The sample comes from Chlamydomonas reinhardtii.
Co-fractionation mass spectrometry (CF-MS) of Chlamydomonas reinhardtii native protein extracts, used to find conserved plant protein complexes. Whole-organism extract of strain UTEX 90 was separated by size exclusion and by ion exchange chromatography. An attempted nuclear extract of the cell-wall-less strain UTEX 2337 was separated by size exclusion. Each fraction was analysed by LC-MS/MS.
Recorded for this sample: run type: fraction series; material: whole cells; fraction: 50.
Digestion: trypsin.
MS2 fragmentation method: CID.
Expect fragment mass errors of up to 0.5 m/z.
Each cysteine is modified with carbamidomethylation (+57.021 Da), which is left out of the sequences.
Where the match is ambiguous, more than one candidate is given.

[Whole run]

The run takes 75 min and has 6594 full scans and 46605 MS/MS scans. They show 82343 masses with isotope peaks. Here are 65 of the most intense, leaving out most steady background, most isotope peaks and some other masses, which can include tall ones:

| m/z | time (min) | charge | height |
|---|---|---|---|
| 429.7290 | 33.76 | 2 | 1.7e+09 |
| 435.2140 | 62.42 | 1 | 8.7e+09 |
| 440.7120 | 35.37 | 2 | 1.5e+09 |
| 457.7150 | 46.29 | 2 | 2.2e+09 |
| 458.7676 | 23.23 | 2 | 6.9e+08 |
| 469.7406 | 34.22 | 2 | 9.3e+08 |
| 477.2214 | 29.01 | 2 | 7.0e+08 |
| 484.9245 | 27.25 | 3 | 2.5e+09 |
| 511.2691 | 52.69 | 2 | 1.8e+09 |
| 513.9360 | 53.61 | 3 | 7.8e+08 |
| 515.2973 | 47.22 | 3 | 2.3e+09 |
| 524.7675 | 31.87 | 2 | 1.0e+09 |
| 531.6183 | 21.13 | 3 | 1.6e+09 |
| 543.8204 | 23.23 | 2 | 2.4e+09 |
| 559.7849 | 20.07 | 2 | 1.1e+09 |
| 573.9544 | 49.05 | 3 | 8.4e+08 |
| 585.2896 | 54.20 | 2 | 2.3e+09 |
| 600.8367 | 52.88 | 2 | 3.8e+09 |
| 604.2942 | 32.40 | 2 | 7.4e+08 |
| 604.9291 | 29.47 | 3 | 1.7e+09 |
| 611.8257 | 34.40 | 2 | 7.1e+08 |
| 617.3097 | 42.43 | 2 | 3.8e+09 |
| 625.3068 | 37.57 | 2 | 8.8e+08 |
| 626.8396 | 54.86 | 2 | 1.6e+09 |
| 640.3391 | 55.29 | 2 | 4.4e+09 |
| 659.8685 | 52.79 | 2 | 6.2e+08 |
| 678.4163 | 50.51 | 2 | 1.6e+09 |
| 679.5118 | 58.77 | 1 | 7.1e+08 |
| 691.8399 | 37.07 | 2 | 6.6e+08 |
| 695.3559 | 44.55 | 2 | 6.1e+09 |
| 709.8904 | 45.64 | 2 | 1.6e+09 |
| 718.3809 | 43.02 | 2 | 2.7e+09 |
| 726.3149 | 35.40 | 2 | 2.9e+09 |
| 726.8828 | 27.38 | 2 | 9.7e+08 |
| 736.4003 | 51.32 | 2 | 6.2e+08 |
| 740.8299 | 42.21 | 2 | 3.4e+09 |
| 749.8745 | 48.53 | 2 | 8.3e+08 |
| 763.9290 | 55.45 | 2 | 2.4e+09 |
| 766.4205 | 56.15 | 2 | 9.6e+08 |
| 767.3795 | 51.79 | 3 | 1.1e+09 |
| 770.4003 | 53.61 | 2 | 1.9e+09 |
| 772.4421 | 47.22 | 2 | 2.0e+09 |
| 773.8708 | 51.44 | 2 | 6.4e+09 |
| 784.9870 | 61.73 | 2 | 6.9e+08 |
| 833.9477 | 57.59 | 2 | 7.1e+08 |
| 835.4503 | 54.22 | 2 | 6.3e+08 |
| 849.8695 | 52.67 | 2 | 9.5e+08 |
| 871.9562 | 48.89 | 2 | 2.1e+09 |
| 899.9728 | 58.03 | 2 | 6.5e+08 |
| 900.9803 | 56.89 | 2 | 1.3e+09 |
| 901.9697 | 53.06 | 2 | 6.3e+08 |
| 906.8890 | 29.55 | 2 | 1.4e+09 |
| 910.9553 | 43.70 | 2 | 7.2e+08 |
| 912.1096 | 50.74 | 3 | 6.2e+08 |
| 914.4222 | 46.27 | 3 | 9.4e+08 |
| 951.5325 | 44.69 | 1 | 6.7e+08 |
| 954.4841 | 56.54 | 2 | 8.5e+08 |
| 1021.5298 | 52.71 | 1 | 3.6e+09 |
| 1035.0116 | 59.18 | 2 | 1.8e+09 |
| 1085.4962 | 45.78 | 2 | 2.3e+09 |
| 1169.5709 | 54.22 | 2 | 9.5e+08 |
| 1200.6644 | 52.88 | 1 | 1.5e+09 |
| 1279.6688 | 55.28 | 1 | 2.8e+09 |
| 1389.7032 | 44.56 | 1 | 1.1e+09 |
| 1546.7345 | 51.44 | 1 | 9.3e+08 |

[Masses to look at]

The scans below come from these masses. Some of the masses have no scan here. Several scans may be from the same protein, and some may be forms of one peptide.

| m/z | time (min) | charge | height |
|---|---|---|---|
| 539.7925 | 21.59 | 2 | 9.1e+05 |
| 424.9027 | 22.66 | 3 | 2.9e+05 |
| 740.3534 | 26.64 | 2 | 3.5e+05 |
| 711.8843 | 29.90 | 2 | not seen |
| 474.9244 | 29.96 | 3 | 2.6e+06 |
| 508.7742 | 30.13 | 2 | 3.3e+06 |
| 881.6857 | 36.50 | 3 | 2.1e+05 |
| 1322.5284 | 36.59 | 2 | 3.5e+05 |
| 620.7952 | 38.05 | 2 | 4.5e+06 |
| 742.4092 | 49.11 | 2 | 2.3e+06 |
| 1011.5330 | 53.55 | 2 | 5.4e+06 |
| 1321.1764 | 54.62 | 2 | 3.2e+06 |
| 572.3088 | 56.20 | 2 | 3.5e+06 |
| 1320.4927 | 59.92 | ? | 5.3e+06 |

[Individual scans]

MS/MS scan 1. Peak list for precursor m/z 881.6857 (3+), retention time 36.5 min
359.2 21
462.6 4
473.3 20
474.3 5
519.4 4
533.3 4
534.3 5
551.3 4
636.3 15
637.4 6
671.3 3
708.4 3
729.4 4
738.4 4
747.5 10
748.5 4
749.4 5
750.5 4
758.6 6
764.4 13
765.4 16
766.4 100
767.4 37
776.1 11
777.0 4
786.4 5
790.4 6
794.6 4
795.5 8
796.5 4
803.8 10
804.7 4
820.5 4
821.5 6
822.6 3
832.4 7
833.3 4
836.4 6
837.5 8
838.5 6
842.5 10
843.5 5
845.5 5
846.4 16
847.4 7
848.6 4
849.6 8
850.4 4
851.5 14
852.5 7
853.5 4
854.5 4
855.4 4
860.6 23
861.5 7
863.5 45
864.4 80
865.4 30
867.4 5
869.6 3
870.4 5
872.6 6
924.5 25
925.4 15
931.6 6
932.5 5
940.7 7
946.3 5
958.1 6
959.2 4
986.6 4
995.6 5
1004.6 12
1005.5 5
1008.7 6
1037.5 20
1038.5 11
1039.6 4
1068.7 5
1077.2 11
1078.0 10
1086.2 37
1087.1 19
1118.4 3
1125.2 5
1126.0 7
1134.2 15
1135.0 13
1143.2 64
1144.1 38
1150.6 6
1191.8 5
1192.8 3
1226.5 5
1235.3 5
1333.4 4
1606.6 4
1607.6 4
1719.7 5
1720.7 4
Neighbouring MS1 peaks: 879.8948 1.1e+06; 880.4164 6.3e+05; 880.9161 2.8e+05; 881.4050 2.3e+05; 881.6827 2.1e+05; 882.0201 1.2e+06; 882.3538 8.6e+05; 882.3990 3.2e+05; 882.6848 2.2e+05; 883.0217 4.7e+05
Match: HDCQSTGCGDTNCILCQYNPSR
Confidence: secure
Source protein: Uncharacterized protein (CHLRE_06g270750v5, A0A2K3DND3)
Ion assignments: 359.2 -> y3 | 473.3 -> y4 | 474.3 -> y4 iso1 | 636.3 -> y5 | 637.4 -> y5 iso1 | 729.4 -> b6 | 747.5 -> b13^2+ | 764.4 -> y6 | 786.4 -> b7 | 803.8 -> b14^2+ | 849.6 -> y14^2+ | 851.5 -> b15-H2O^2+ | 860.6 -> b15^2+ | 924.5 -> y7 | 925.4 -> y7 iso1 | 946.3 -> b8 | 958.1 -> y16^2+ | 1004.6 -> b17^2+ | 1008.7 -> y17^2+ | 1037.5 -> y8 | 1038.5 -> y8 iso1 | 1077.2 -> b18-H2O^2+ | 1086.2 -> b18^2+ | 1118.4 -> b10 | 1134.2 -> b19-H2O^2+ | 1143.2 -> b19^2+ | 1150.6 -> y9 | 1333.4 -> b12 | 1606.6 -> b14 | 1607.6 -> b14 iso1 | 1719.7 -> b15 | 1720.7 -> b15 iso1

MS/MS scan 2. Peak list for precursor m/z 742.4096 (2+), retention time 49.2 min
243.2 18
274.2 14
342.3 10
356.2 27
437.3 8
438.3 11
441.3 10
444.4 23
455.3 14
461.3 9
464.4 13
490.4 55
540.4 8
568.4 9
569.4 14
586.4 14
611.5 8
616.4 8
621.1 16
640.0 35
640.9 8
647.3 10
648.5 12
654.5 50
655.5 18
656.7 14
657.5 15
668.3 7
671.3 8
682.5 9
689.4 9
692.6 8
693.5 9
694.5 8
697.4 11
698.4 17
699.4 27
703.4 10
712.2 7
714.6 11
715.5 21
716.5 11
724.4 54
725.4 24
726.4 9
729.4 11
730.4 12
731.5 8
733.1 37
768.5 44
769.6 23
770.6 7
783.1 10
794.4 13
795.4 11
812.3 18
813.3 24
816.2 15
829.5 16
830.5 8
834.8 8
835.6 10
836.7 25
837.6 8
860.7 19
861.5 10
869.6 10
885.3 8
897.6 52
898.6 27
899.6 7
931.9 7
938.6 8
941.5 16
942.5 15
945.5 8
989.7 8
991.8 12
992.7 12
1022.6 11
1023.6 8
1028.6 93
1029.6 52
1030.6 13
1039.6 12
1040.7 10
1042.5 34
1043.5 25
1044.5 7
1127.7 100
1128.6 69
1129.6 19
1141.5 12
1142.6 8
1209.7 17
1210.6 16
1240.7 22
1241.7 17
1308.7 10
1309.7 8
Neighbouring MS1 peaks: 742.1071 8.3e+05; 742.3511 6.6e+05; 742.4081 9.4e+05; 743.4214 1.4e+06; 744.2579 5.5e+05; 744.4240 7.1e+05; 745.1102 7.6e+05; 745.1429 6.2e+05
Match: NGAIVMENPIGIVR as its M+1 isotope
Confidence: secure
Source protein: Uncharacterized protein (CHLRE_06g270750v5, A0A2K3DND3)
Ion assignments: 243.2 -> b3 | 274.2 -> y2 | 356.2 -> b4 | 437.3 -> b5-H2O | 438.3 -> b5-NH3 | 444.4 -> y4 | 455.3 -> b5 | 540.4 -> y5-NH3 | 568.4 -> b6-H2O | 586.4 -> b6 | 621.1 -> y11^2+ | 654.5 -> y6 | 655.5 -> y6 iso1 | 697.4 -> b7-H2O | 698.4 -> b7-NH3 | 715.5 -> b7 | 716.5 -> b7 iso1 | 733.1 -> prec-H2O^2+ | 768.5 -> y7 | 769.6 -> y7 iso1 | 829.5 -> b8 | 830.5 -> b8 iso1 | 897.6 -> y8 | 898.6 -> y8 iso1 | 1022.6 -> b10-NH3 | 1023.6 -> b10-NH3 iso1 | 1028.6 -> y9 | 1029.6 -> y9 iso1 | 1039.6 -> b10 | 1040.7 -> b10 iso1 | 1127.7 -> y10 | 1128.6 -> y10 iso1 | 1209.7 -> b12 | 1210.6 -> b12 iso1 | 1240.7 -> y11 | 1241.7 -> y11 iso1 | 1308.7 -> b13 | 1309.7 -> b13 iso1

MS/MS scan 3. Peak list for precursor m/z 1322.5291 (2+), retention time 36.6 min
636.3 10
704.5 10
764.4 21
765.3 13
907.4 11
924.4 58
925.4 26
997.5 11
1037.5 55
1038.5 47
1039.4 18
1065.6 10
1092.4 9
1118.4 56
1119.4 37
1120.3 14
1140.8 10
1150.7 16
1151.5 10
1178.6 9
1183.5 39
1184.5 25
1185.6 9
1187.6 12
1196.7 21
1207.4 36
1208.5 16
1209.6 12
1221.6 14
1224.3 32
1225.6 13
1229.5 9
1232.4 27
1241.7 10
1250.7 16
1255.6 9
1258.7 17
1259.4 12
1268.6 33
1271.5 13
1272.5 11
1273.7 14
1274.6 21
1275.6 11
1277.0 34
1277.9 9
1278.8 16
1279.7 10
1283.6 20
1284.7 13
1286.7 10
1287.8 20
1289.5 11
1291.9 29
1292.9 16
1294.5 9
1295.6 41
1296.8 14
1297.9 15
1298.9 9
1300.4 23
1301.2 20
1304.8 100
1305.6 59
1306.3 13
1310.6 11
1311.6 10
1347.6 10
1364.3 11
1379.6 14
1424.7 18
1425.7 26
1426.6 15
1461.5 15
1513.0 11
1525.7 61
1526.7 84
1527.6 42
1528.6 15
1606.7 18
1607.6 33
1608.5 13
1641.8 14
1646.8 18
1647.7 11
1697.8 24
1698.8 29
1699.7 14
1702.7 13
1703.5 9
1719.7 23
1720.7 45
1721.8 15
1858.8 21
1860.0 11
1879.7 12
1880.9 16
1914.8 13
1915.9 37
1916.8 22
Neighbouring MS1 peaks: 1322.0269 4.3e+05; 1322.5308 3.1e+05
Match: HDCQSTGCGDTNCILCQYNPSR as its M+1 isotope
Confidence: probable
Source protein: Uncharacterized protein (CHLRE_06g270750v5, A0A2K3DND3)
Ion assignments: 636.3 -> y5 | 764.4 -> y6 | 765.3 -> y6 iso1 | 907.4 -> y7-NH3 | 924.4 -> y7 | 925.4 -> y7 iso1 | 1037.5 -> y8 | 1118.4 -> b10 | 1119.4 -> b10 iso1 | 1150.7 -> y9 | 1151.5 -> y9 iso1 | 1310.6 -> y10 | 1311.6 -> y10 iso1 | 1424.7 -> y11 | 1525.7 -> y12 | 1606.7 -> b14 | 1697.8 -> y14 | 1698.8 -> y14 iso1 | 1702.7 -> b15-NH3 | 1703.5 -> b15-NH3 iso1 | 1719.7 -> b15 | 1879.7 -> b16 | 1914.8 -> y16

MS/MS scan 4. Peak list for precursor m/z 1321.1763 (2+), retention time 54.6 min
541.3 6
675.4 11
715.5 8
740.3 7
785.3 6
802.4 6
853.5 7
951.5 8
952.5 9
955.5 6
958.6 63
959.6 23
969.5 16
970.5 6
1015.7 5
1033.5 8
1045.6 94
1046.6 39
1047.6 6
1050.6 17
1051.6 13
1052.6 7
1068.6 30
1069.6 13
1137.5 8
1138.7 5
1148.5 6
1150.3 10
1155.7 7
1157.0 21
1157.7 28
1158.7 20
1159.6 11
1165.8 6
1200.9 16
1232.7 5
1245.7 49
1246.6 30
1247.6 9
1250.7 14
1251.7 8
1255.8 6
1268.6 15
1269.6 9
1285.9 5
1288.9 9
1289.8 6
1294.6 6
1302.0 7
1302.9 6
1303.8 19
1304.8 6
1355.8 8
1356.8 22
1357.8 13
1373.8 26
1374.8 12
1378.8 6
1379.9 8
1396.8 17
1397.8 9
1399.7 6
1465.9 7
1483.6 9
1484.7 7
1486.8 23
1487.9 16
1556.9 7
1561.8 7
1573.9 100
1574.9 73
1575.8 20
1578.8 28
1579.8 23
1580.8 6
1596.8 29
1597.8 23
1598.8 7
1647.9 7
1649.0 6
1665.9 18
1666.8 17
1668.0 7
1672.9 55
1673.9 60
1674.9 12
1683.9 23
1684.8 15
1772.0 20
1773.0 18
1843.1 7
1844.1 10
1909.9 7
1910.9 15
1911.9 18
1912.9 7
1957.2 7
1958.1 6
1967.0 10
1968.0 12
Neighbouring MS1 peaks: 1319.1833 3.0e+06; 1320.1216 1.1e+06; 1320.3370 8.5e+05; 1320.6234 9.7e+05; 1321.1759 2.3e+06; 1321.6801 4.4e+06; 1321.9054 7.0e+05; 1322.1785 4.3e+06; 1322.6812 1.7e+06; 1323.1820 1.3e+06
Match: IGASPDGSNAVVSLQSLSPADFNAVPK
Confidence: secure
Source protein: Uncharacterized protein (CHLRE_06g270750v5, A0A2K3DND3)
Ion assignments: 541.3 -> b6 | 675.4 -> y6 | 853.5 -> b10-NH3 | 951.5 -> b11-H2O | 952.5 -> b11-NH3 | 958.6 -> y9 | 959.6 -> y9 iso1 | 969.5 -> b11 | 970.5 -> b11 iso1 | 1045.6 -> y10 | 1046.6 -> y10 iso1 | 1050.6 -> b12-H2O | 1068.6 -> b12 | 1069.6 -> b12 iso1 | 1155.7 -> b13 | 1158.7 -> y11 | 1159.6 -> y11 iso1 | 1200.9 -> y24^2+ | 1245.7 -> y12 | 1246.6 -> y12 iso1 | 1250.7 -> b14-H2O | 1268.6 -> b14 | 1269.6 -> b14 iso1 | 1355.8 -> y13-H2O | 1356.8 -> y13-NH3 | 1357.8 -> y13-NH3 iso1 | 1373.8 -> y13 | 1374.8 -> y13 iso1 | 1378.8 -> b15-H2O | 1379.9 -> b15-NH3 | 1396.8 -> b15 | 1397.8 -> b15 iso1 | 1465.9 -> b16-H2O | 1486.8 -> y14 | 1487.9 -> y14 iso1 | 1556.9 -> y15-NH3 | 1573.9 -> y15 | 1574.9 -> y15 iso1 | 1578.8 -> b17-H2O | 1596.8 -> b17 | 1597.8 -> b17 iso1 | 1665.9 -> b18-H2O | 1672.9 -> y16 | 1673.9 -> y16 iso1 | 1683.9 -> b18 | 1684.8 -> b18 iso1 | 1772.0 -> y17 | 1773.0 -> y17 iso1 | 1843.1 -> y18 | 1844.1 -> y18 iso1 | 1957.2 -> y19 | 1958.1 -> y19 iso1 | 1967.0 -> b21 | 1968.0 -> b21 iso1

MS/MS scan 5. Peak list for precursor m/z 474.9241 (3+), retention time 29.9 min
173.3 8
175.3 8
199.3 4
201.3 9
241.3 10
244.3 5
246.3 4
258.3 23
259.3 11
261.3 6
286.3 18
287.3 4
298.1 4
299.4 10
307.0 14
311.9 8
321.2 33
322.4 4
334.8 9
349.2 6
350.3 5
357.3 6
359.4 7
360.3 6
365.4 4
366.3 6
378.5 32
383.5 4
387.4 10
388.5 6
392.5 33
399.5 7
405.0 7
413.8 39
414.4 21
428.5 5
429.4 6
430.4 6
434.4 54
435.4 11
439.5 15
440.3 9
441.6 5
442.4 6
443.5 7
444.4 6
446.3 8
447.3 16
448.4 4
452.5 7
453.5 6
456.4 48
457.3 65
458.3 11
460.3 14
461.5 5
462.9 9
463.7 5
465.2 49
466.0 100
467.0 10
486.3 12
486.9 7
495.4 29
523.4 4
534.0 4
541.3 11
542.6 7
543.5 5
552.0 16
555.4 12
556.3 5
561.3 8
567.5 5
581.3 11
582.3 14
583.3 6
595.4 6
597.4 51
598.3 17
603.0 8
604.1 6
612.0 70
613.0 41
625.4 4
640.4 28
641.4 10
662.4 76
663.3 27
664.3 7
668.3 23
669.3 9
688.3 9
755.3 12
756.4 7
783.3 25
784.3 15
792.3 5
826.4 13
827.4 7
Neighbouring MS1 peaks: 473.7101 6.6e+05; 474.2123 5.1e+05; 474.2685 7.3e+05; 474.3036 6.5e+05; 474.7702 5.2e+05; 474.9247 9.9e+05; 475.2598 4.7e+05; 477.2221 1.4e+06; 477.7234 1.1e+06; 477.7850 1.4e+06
Match: TVRPSVDAYLSSK
Confidence: secure
Source protein: Uncharacterized protein (CHLRE_06g270750v5, A0A2K3DND3)
Ion assignments: 321.2 -> y3 | 334.8 -> y6^2+ | 357.3 -> b3 | 378.5 -> b7^2+ | 392.5 -> y7^2+ | 413.8 -> b8^2+ | 434.4 -> y4 | 435.4 -> y4 iso1 | 486.3 -> b9-H2O^2+ | 495.4 -> b9^2+ | 541.3 -> b5 | 552.0 -> b10^2+ | 595.4 -> b11^2+ | 597.4 -> y5 | 598.3 -> y5 iso1 | 612.0 -> y11^2+ | 640.4 -> b6 | 641.4 -> b6 iso1 | 668.3 -> y6 | 669.3 -> y6 iso1 | 755.3 -> b7 | 756.4 -> b7 iso1 | 783.3 -> y7 | 784.3 -> y7 iso1 | 826.4 -> b8 | 827.4 -> b8 iso1

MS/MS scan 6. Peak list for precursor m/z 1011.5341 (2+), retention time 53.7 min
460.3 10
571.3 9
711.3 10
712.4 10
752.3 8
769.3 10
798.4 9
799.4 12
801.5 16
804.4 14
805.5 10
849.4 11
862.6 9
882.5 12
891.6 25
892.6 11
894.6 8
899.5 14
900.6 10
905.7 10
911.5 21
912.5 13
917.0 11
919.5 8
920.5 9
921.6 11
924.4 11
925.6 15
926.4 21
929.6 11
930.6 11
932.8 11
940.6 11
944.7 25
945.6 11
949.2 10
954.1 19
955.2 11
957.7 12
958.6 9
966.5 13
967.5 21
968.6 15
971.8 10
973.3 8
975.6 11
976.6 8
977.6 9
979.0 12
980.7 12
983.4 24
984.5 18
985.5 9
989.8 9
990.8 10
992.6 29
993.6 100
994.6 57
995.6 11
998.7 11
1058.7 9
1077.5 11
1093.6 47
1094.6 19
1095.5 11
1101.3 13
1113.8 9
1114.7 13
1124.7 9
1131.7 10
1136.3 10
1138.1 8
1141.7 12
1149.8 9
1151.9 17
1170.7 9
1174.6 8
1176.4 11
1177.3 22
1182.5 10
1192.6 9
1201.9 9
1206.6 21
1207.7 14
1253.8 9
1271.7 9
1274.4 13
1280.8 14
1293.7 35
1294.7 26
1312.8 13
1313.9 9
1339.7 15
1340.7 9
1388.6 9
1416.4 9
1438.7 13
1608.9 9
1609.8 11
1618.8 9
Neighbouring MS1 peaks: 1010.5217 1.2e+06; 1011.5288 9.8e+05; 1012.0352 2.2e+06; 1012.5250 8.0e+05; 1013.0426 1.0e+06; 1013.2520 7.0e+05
Match: GAATLSDLSLTTSSEALLSGK
Confidence: secure
Source protein: Uncharacterized protein (CHLRE_06g270750v5, A0A2K3DND3)
Ion assignments: 571.3 -> y6-NH3 | 711.3 -> b8-H2O | 798.4 -> b9-H2O | 804.4 -> y8 | 891.6 -> y9 | 892.6 -> y9 iso1 | 911.5 -> b10-H2O | 912.5 -> b10-H2O iso1 | 929.6 -> b10 | 992.6 -> y10 | 1093.6 -> y11 | 1094.6 -> y11 iso1 | 1131.7 -> b12 | 1206.6 -> y12 | 1207.7 -> y12 iso1 | 1293.7 -> y13 | 1294.7 -> y13 iso1 | 1608.9 -> y16 | 1609.8 -> y16 iso1 | 1618.8 -> b17

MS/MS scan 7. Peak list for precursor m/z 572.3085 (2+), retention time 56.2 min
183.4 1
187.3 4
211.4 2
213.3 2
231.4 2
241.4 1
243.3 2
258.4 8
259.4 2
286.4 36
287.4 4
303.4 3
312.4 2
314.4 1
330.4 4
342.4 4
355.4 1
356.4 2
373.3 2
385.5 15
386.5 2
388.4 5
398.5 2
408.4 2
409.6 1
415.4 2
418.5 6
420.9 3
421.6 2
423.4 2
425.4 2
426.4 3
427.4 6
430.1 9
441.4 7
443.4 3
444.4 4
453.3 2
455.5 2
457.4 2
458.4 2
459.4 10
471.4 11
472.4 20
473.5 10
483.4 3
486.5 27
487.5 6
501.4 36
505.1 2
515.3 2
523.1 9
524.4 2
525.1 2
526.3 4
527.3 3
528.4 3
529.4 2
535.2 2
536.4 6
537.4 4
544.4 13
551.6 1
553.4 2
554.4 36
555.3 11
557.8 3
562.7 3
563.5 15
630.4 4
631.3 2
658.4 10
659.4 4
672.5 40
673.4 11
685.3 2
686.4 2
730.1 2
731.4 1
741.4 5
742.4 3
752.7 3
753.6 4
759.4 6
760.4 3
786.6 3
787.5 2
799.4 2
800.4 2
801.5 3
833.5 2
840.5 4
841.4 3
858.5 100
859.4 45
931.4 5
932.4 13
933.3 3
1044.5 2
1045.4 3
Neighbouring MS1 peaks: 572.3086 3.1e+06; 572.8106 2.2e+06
Match: VWWWTPLR
Confidence: favoured
Source protein: Uncharacterized protein (CHLRE_06g270750v5, A0A2K3DND3), if the peptide is right
Ion assignments: 258.4 -> a2 | 286.4 -> b2 | 385.5 -> y3 | 386.5 -> y3 iso1 | 430.1 -> y6^2+ | 444.4 -> a3 | 472.4 -> b3 | 486.5 -> y4 | 487.5 -> y4 iso1 | 523.1 -> y7^2+ | 563.5 -> prec-H2O^2+ | 658.4 -> b4 | 659.4 -> b4 iso1 | 672.5 -> y5 | 673.4 -> y5 iso1 | 741.4 -> b5-H2O | 742.4 -> b5-H2O iso1 | 759.4 -> b5 | 760.4 -> b5 iso1 | 840.5 -> y6-H2O | 841.4 -> y6-H2O iso1 | 858.5 -> y6 | 859.4 -> y6 iso1

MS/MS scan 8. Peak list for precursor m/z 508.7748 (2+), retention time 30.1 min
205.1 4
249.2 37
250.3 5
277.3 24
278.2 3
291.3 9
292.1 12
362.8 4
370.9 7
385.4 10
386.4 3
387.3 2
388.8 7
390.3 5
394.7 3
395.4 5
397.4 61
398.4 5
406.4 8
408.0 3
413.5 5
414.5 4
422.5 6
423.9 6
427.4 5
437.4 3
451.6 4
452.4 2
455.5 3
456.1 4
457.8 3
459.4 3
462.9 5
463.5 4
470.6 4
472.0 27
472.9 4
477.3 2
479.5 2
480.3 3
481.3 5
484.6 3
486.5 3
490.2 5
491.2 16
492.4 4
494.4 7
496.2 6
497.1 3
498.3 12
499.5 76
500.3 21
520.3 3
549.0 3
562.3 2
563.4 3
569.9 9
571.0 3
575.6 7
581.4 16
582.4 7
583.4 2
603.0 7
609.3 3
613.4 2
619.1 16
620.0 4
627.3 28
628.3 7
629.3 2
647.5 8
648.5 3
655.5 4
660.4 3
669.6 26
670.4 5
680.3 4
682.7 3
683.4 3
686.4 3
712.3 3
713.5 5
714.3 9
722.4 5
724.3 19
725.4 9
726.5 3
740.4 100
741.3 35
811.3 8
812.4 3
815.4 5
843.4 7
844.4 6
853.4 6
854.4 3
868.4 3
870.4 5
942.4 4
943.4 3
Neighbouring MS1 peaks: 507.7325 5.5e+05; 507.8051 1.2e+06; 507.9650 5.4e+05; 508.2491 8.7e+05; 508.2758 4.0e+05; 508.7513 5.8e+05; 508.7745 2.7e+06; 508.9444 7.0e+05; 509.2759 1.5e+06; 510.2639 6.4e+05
Match: YLIDDHLK
Confidence: probable
Source protein: Uncharacterized protein (CHLRE_06g270750v5, A0A2K3DND3)
Ion assignments: 249.2 -> a2 | 277.3 -> b2 | 390.3 -> b3 | 397.4 -> y3 | 398.4 -> y3 iso1 | 499.5 -> prec-H2O^2+ | 609.3 -> y5-H2O | 627.3 -> y5 | 628.3 -> y5 iso1 | 740.4 -> y6 | 741.3 -> y6 iso1 | 870.4 -> b7

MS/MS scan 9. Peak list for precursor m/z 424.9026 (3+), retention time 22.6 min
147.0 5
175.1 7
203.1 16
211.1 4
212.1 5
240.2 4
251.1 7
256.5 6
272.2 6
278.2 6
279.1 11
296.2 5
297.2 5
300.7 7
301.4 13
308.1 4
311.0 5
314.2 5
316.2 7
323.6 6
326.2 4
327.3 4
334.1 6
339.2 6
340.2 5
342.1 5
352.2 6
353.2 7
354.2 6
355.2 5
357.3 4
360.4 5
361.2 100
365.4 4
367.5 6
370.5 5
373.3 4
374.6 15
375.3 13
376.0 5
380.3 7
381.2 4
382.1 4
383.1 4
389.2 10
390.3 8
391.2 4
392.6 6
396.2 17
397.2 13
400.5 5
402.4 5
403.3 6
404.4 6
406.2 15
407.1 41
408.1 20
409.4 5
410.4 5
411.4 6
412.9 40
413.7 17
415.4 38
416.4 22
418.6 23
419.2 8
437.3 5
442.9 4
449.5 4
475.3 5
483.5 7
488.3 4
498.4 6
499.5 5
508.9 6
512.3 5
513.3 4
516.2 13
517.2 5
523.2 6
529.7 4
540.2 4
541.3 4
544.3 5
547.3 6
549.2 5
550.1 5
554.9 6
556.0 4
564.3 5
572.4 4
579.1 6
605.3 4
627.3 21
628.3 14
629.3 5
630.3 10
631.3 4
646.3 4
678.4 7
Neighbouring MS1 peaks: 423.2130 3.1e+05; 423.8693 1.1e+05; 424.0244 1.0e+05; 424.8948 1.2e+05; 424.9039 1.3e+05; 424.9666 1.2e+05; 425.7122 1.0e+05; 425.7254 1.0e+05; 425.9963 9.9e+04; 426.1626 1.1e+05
Match: QKYLIDDHLK
Confidence: probable
Source protein: Uncharacterized protein (CHLRE_06g270750v5, A0A2K3DND3)
Ion assignments: 512.3 -> y4 | 516.2 -> b4-NH3 | 517.2 -> b4-NH3 iso1 | 627.3 -> y5 | 646.3 -> b5

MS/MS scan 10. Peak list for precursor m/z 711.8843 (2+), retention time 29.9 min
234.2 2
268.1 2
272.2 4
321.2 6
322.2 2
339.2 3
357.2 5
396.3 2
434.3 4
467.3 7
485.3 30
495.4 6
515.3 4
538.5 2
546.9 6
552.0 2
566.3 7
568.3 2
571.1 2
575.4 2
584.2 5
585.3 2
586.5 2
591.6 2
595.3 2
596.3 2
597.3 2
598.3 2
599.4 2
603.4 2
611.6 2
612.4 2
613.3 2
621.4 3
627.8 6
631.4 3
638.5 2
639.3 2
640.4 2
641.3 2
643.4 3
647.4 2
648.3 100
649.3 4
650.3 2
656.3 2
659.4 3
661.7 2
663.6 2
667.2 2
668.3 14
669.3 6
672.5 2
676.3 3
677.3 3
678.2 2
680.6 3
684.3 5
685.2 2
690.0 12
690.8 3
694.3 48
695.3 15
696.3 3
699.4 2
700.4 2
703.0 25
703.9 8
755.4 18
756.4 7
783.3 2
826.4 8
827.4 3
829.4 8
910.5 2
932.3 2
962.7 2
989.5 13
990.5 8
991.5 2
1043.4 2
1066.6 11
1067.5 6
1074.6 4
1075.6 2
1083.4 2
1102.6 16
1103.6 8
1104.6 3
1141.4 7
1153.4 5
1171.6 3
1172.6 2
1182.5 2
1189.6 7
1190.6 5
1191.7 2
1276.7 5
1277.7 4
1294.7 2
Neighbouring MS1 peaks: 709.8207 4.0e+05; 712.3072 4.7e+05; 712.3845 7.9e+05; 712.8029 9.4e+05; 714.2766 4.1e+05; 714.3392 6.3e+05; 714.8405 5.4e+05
Same neutral mass as scan 5, in a different charge state and at about the same time. Recurring here: scan 5's b3, b7, b8, y3, y4, y5 and y6.
Match: TVRPSVDAYLSSK
Confidence: secure
Source protein: Uncharacterized protein (CHLRE_06g270750v5, A0A2K3DND3)
Ion assignments: 321.2 -> y3 | 339.2 -> b3-H2O | 357.2 -> b3 | 434.3 -> y4 | 485.3 -> y9^2+ | 597.3 -> y5 | 668.3 -> y6 | 669.3 -> y6 iso1 | 703.0 -> prec-H2O^2+ | 755.4 -> b7 | 756.4 -> b7 iso1 | 826.4 -> b8 | 827.4 -> b8 iso1 | 989.5 -> b9 | 990.5 -> b9 iso1 | 1066.6 -> y10 | 1067.5 -> y10 iso1 | 1074.6 -> a10 | 1102.6 -> b10 | 1103.6 -> b10 iso1 | 1171.6 -> b11-H2O | 1189.6 -> b11 | 1190.6 -> b11 iso1 | 1276.7 -> b12 | 1277.7 -> b12 iso1

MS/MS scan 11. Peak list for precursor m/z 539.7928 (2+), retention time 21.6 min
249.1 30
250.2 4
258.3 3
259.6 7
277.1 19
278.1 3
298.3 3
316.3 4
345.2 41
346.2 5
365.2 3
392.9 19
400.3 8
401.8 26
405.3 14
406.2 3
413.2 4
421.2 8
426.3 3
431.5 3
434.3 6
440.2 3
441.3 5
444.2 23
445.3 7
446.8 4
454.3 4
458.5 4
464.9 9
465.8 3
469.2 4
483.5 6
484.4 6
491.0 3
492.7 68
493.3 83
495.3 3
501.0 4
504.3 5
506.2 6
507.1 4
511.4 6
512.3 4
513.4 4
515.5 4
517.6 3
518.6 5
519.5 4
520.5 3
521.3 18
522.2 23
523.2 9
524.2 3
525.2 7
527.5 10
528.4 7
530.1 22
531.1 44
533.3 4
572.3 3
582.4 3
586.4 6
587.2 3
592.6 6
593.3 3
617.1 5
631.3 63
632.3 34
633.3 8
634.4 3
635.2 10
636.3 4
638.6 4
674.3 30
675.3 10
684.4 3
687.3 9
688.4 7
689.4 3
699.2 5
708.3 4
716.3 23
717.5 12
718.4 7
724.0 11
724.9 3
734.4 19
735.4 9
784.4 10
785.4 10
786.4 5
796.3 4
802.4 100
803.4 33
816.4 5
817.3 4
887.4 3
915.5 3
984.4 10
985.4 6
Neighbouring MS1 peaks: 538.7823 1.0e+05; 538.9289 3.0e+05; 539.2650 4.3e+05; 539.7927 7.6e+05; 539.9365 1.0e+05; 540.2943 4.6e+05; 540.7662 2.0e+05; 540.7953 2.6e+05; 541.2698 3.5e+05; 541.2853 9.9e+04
Match: YIQETVPTK
Confidence: secure
Source protein: Uncharacterized protein (CHLRE_03g193150v5, A8IWG9)
Ion assignments: 249.1 -> a2 | 277.1 -> b2 | 345.2 -> y3 | 392.9 -> y7-H2O^2+ | 401.8 -> y7^2+ | 405.3 -> b3 | 406.2 -> b3 iso1 | 426.3 -> y4-H2O | 444.2 -> y4 | 445.3 -> y4 iso1 | 531.1 -> prec-H2O^2+ | 635.2 -> b5 | 636.3 -> b5 iso1 | 674.3 -> y6 | 675.3 -> y6 iso1 | 716.3 -> b6-H2O | 734.4 -> b6 | 735.4 -> b6 iso1 | 784.4 -> y7-H2O | 785.4 -> y7-NH3 | 786.4 -> y7-NH3 iso1 | 802.4 -> y7 | 803.4 -> y7 iso1

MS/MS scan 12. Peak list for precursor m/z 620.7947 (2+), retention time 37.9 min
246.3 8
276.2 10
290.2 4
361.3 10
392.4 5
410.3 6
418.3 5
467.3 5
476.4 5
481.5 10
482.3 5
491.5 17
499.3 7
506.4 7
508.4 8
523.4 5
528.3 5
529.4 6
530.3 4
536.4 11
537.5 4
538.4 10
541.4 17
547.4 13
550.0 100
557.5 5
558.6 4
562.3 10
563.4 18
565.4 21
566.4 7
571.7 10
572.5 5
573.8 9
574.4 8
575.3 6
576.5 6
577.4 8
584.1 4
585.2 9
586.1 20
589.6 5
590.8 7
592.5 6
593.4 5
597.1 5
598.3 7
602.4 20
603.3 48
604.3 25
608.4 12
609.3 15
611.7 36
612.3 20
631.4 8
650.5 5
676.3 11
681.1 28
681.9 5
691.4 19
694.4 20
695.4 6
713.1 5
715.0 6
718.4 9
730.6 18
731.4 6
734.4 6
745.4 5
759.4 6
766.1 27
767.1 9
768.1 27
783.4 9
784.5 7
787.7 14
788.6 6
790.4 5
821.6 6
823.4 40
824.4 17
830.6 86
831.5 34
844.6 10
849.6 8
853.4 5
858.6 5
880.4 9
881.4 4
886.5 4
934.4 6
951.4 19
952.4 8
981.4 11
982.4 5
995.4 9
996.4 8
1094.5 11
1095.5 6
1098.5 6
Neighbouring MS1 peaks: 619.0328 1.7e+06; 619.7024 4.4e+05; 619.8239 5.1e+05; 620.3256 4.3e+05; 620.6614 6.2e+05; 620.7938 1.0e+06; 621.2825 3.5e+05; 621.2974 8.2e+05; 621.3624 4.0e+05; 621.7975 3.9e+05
Match: AAFQEEGFDVK
Confidence: secure
Source protein: Uncharacterized protein (CHLRE_06g270750v5, A0A2K3DND3)
Ion assignments: 246.3 -> y2 | 290.2 -> b3 | 361.3 -> y3 | 418.3 -> b4 | 508.4 -> y4 | 550.0 -> y9^2+ | 565.4 -> y5 | 566.4 -> y5 iso1 | 611.7 -> prec-H2O^2+ | 676.3 -> b6 | 694.4 -> y6 | 695.4 -> y6 iso1 | 823.4 -> y7 | 824.4 -> y7 iso1 | 880.4 -> b8 | 881.4 -> b8 iso1 | 934.4 -> y8-NH3 | 951.4 -> y8 | 952.4 -> y8 iso1 | 995.4 -> b9 | 1094.5 -> b10 | 1095.5 -> b10 iso1 | 1098.5 -> y9

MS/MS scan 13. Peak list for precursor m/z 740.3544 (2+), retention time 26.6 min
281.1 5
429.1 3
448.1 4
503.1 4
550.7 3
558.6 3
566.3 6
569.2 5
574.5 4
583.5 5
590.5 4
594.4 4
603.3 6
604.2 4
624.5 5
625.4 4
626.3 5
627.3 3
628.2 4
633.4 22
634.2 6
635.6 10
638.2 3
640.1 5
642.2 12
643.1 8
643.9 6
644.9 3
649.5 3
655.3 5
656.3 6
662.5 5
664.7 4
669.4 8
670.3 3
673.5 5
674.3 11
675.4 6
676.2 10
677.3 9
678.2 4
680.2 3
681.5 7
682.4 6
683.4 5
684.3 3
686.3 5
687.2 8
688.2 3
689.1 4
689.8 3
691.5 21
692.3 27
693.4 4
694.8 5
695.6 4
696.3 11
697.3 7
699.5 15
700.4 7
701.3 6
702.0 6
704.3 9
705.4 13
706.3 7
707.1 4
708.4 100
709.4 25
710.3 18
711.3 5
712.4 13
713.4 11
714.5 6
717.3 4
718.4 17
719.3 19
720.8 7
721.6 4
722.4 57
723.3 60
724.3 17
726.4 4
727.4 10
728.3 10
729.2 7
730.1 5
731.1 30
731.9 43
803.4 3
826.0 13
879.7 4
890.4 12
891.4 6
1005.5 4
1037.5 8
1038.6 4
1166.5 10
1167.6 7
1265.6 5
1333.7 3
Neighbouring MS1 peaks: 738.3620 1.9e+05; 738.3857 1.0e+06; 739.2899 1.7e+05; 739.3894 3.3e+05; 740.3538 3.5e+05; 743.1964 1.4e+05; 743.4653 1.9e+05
Match: TLVEM(+15.99)SEANNDLK
Confidence: probable
Source protein: Uncharacterized protein (CHLRE_06g270750v5, A0A2K3DND3)
Ion assignments: 603.3 -> y5 | 633.4 -> y11^2+ | 656.3 -> y6-H2O | 674.3 -> y6 | 675.4 -> y6 iso1 | 731.1 -> prec-H2O^2+ | 803.4 -> y7 | 890.4 -> y8 | 891.4 -> y8 iso1 | 1037.5 -> y9 | 1038.6 -> y9 iso1 | 1166.5 -> y10 | 1167.6 -> y10 iso1 | 1265.6 -> y11 | 1333.7 -> b12

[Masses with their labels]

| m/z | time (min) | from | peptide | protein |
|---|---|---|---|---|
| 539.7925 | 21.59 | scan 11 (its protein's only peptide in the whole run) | YIQETVPTK | Uncharacterized protein (A8IWG9) (rests on one peptide) |
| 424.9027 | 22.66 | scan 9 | QKYLIDDHLK | Uncharacterized protein (A0A2K3DND3) |
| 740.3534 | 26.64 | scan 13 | TLVEM(+15.99)SEANNDLK | Uncharacterized protein (A0A2K3DND3) |
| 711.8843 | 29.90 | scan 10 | TVRPSVDAYLSSK | Uncharacterized protein (A0A2K3DND3) |
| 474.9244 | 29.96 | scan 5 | TVRPSVDAYLSSK | Uncharacterized protein (A0A2K3DND3) |
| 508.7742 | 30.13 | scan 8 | YLIDDHLK | Uncharacterized protein (A0A2K3DND3) |
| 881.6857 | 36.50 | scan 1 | HDCQSTGCGDTNCILCQYNPSR | Uncharacterized protein (A0A2K3DND3) |
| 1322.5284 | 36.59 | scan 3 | HDCQSTGCGDTNCILCQYNPSR as its M+1 isotope | Uncharacterized protein (A0A2K3DND3) |
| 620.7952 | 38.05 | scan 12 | AAFQEEGFDVK | Uncharacterized protein (A0A2K3DND3) |
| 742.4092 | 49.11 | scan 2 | NGAIVMENPIGIVR as its M+1 isotope | Uncharacterized protein (A0A2K3DND3) |
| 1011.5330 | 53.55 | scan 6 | GAATLSDLSLTTSSEALLSGK | Uncharacterized protein (A0A2K3DND3) |
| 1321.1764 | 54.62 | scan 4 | IGASPDGSNAVVSLQSLSPADFNAVPK | Uncharacterized protein (A0A2K3DND3) |
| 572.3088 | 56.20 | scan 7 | VWWWTPLR (uncertain) | Uncharacterized protein (A0A2K3DND3), if the peptide is right |
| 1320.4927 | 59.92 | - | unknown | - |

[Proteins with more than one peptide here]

- Scans 1, 2, 3, 4, 5, 6, 8, 9, 10, 12 and 13: 9 peptides of Uncharacterized protein (CHLRE_06g270750v5, A0A2K3DND3). These scans cover residues 14-26, 77-98, 106-115, 201-221, 291-301, 317-329 and 378-418 of its 887 residues. Scan 7 may belong here too.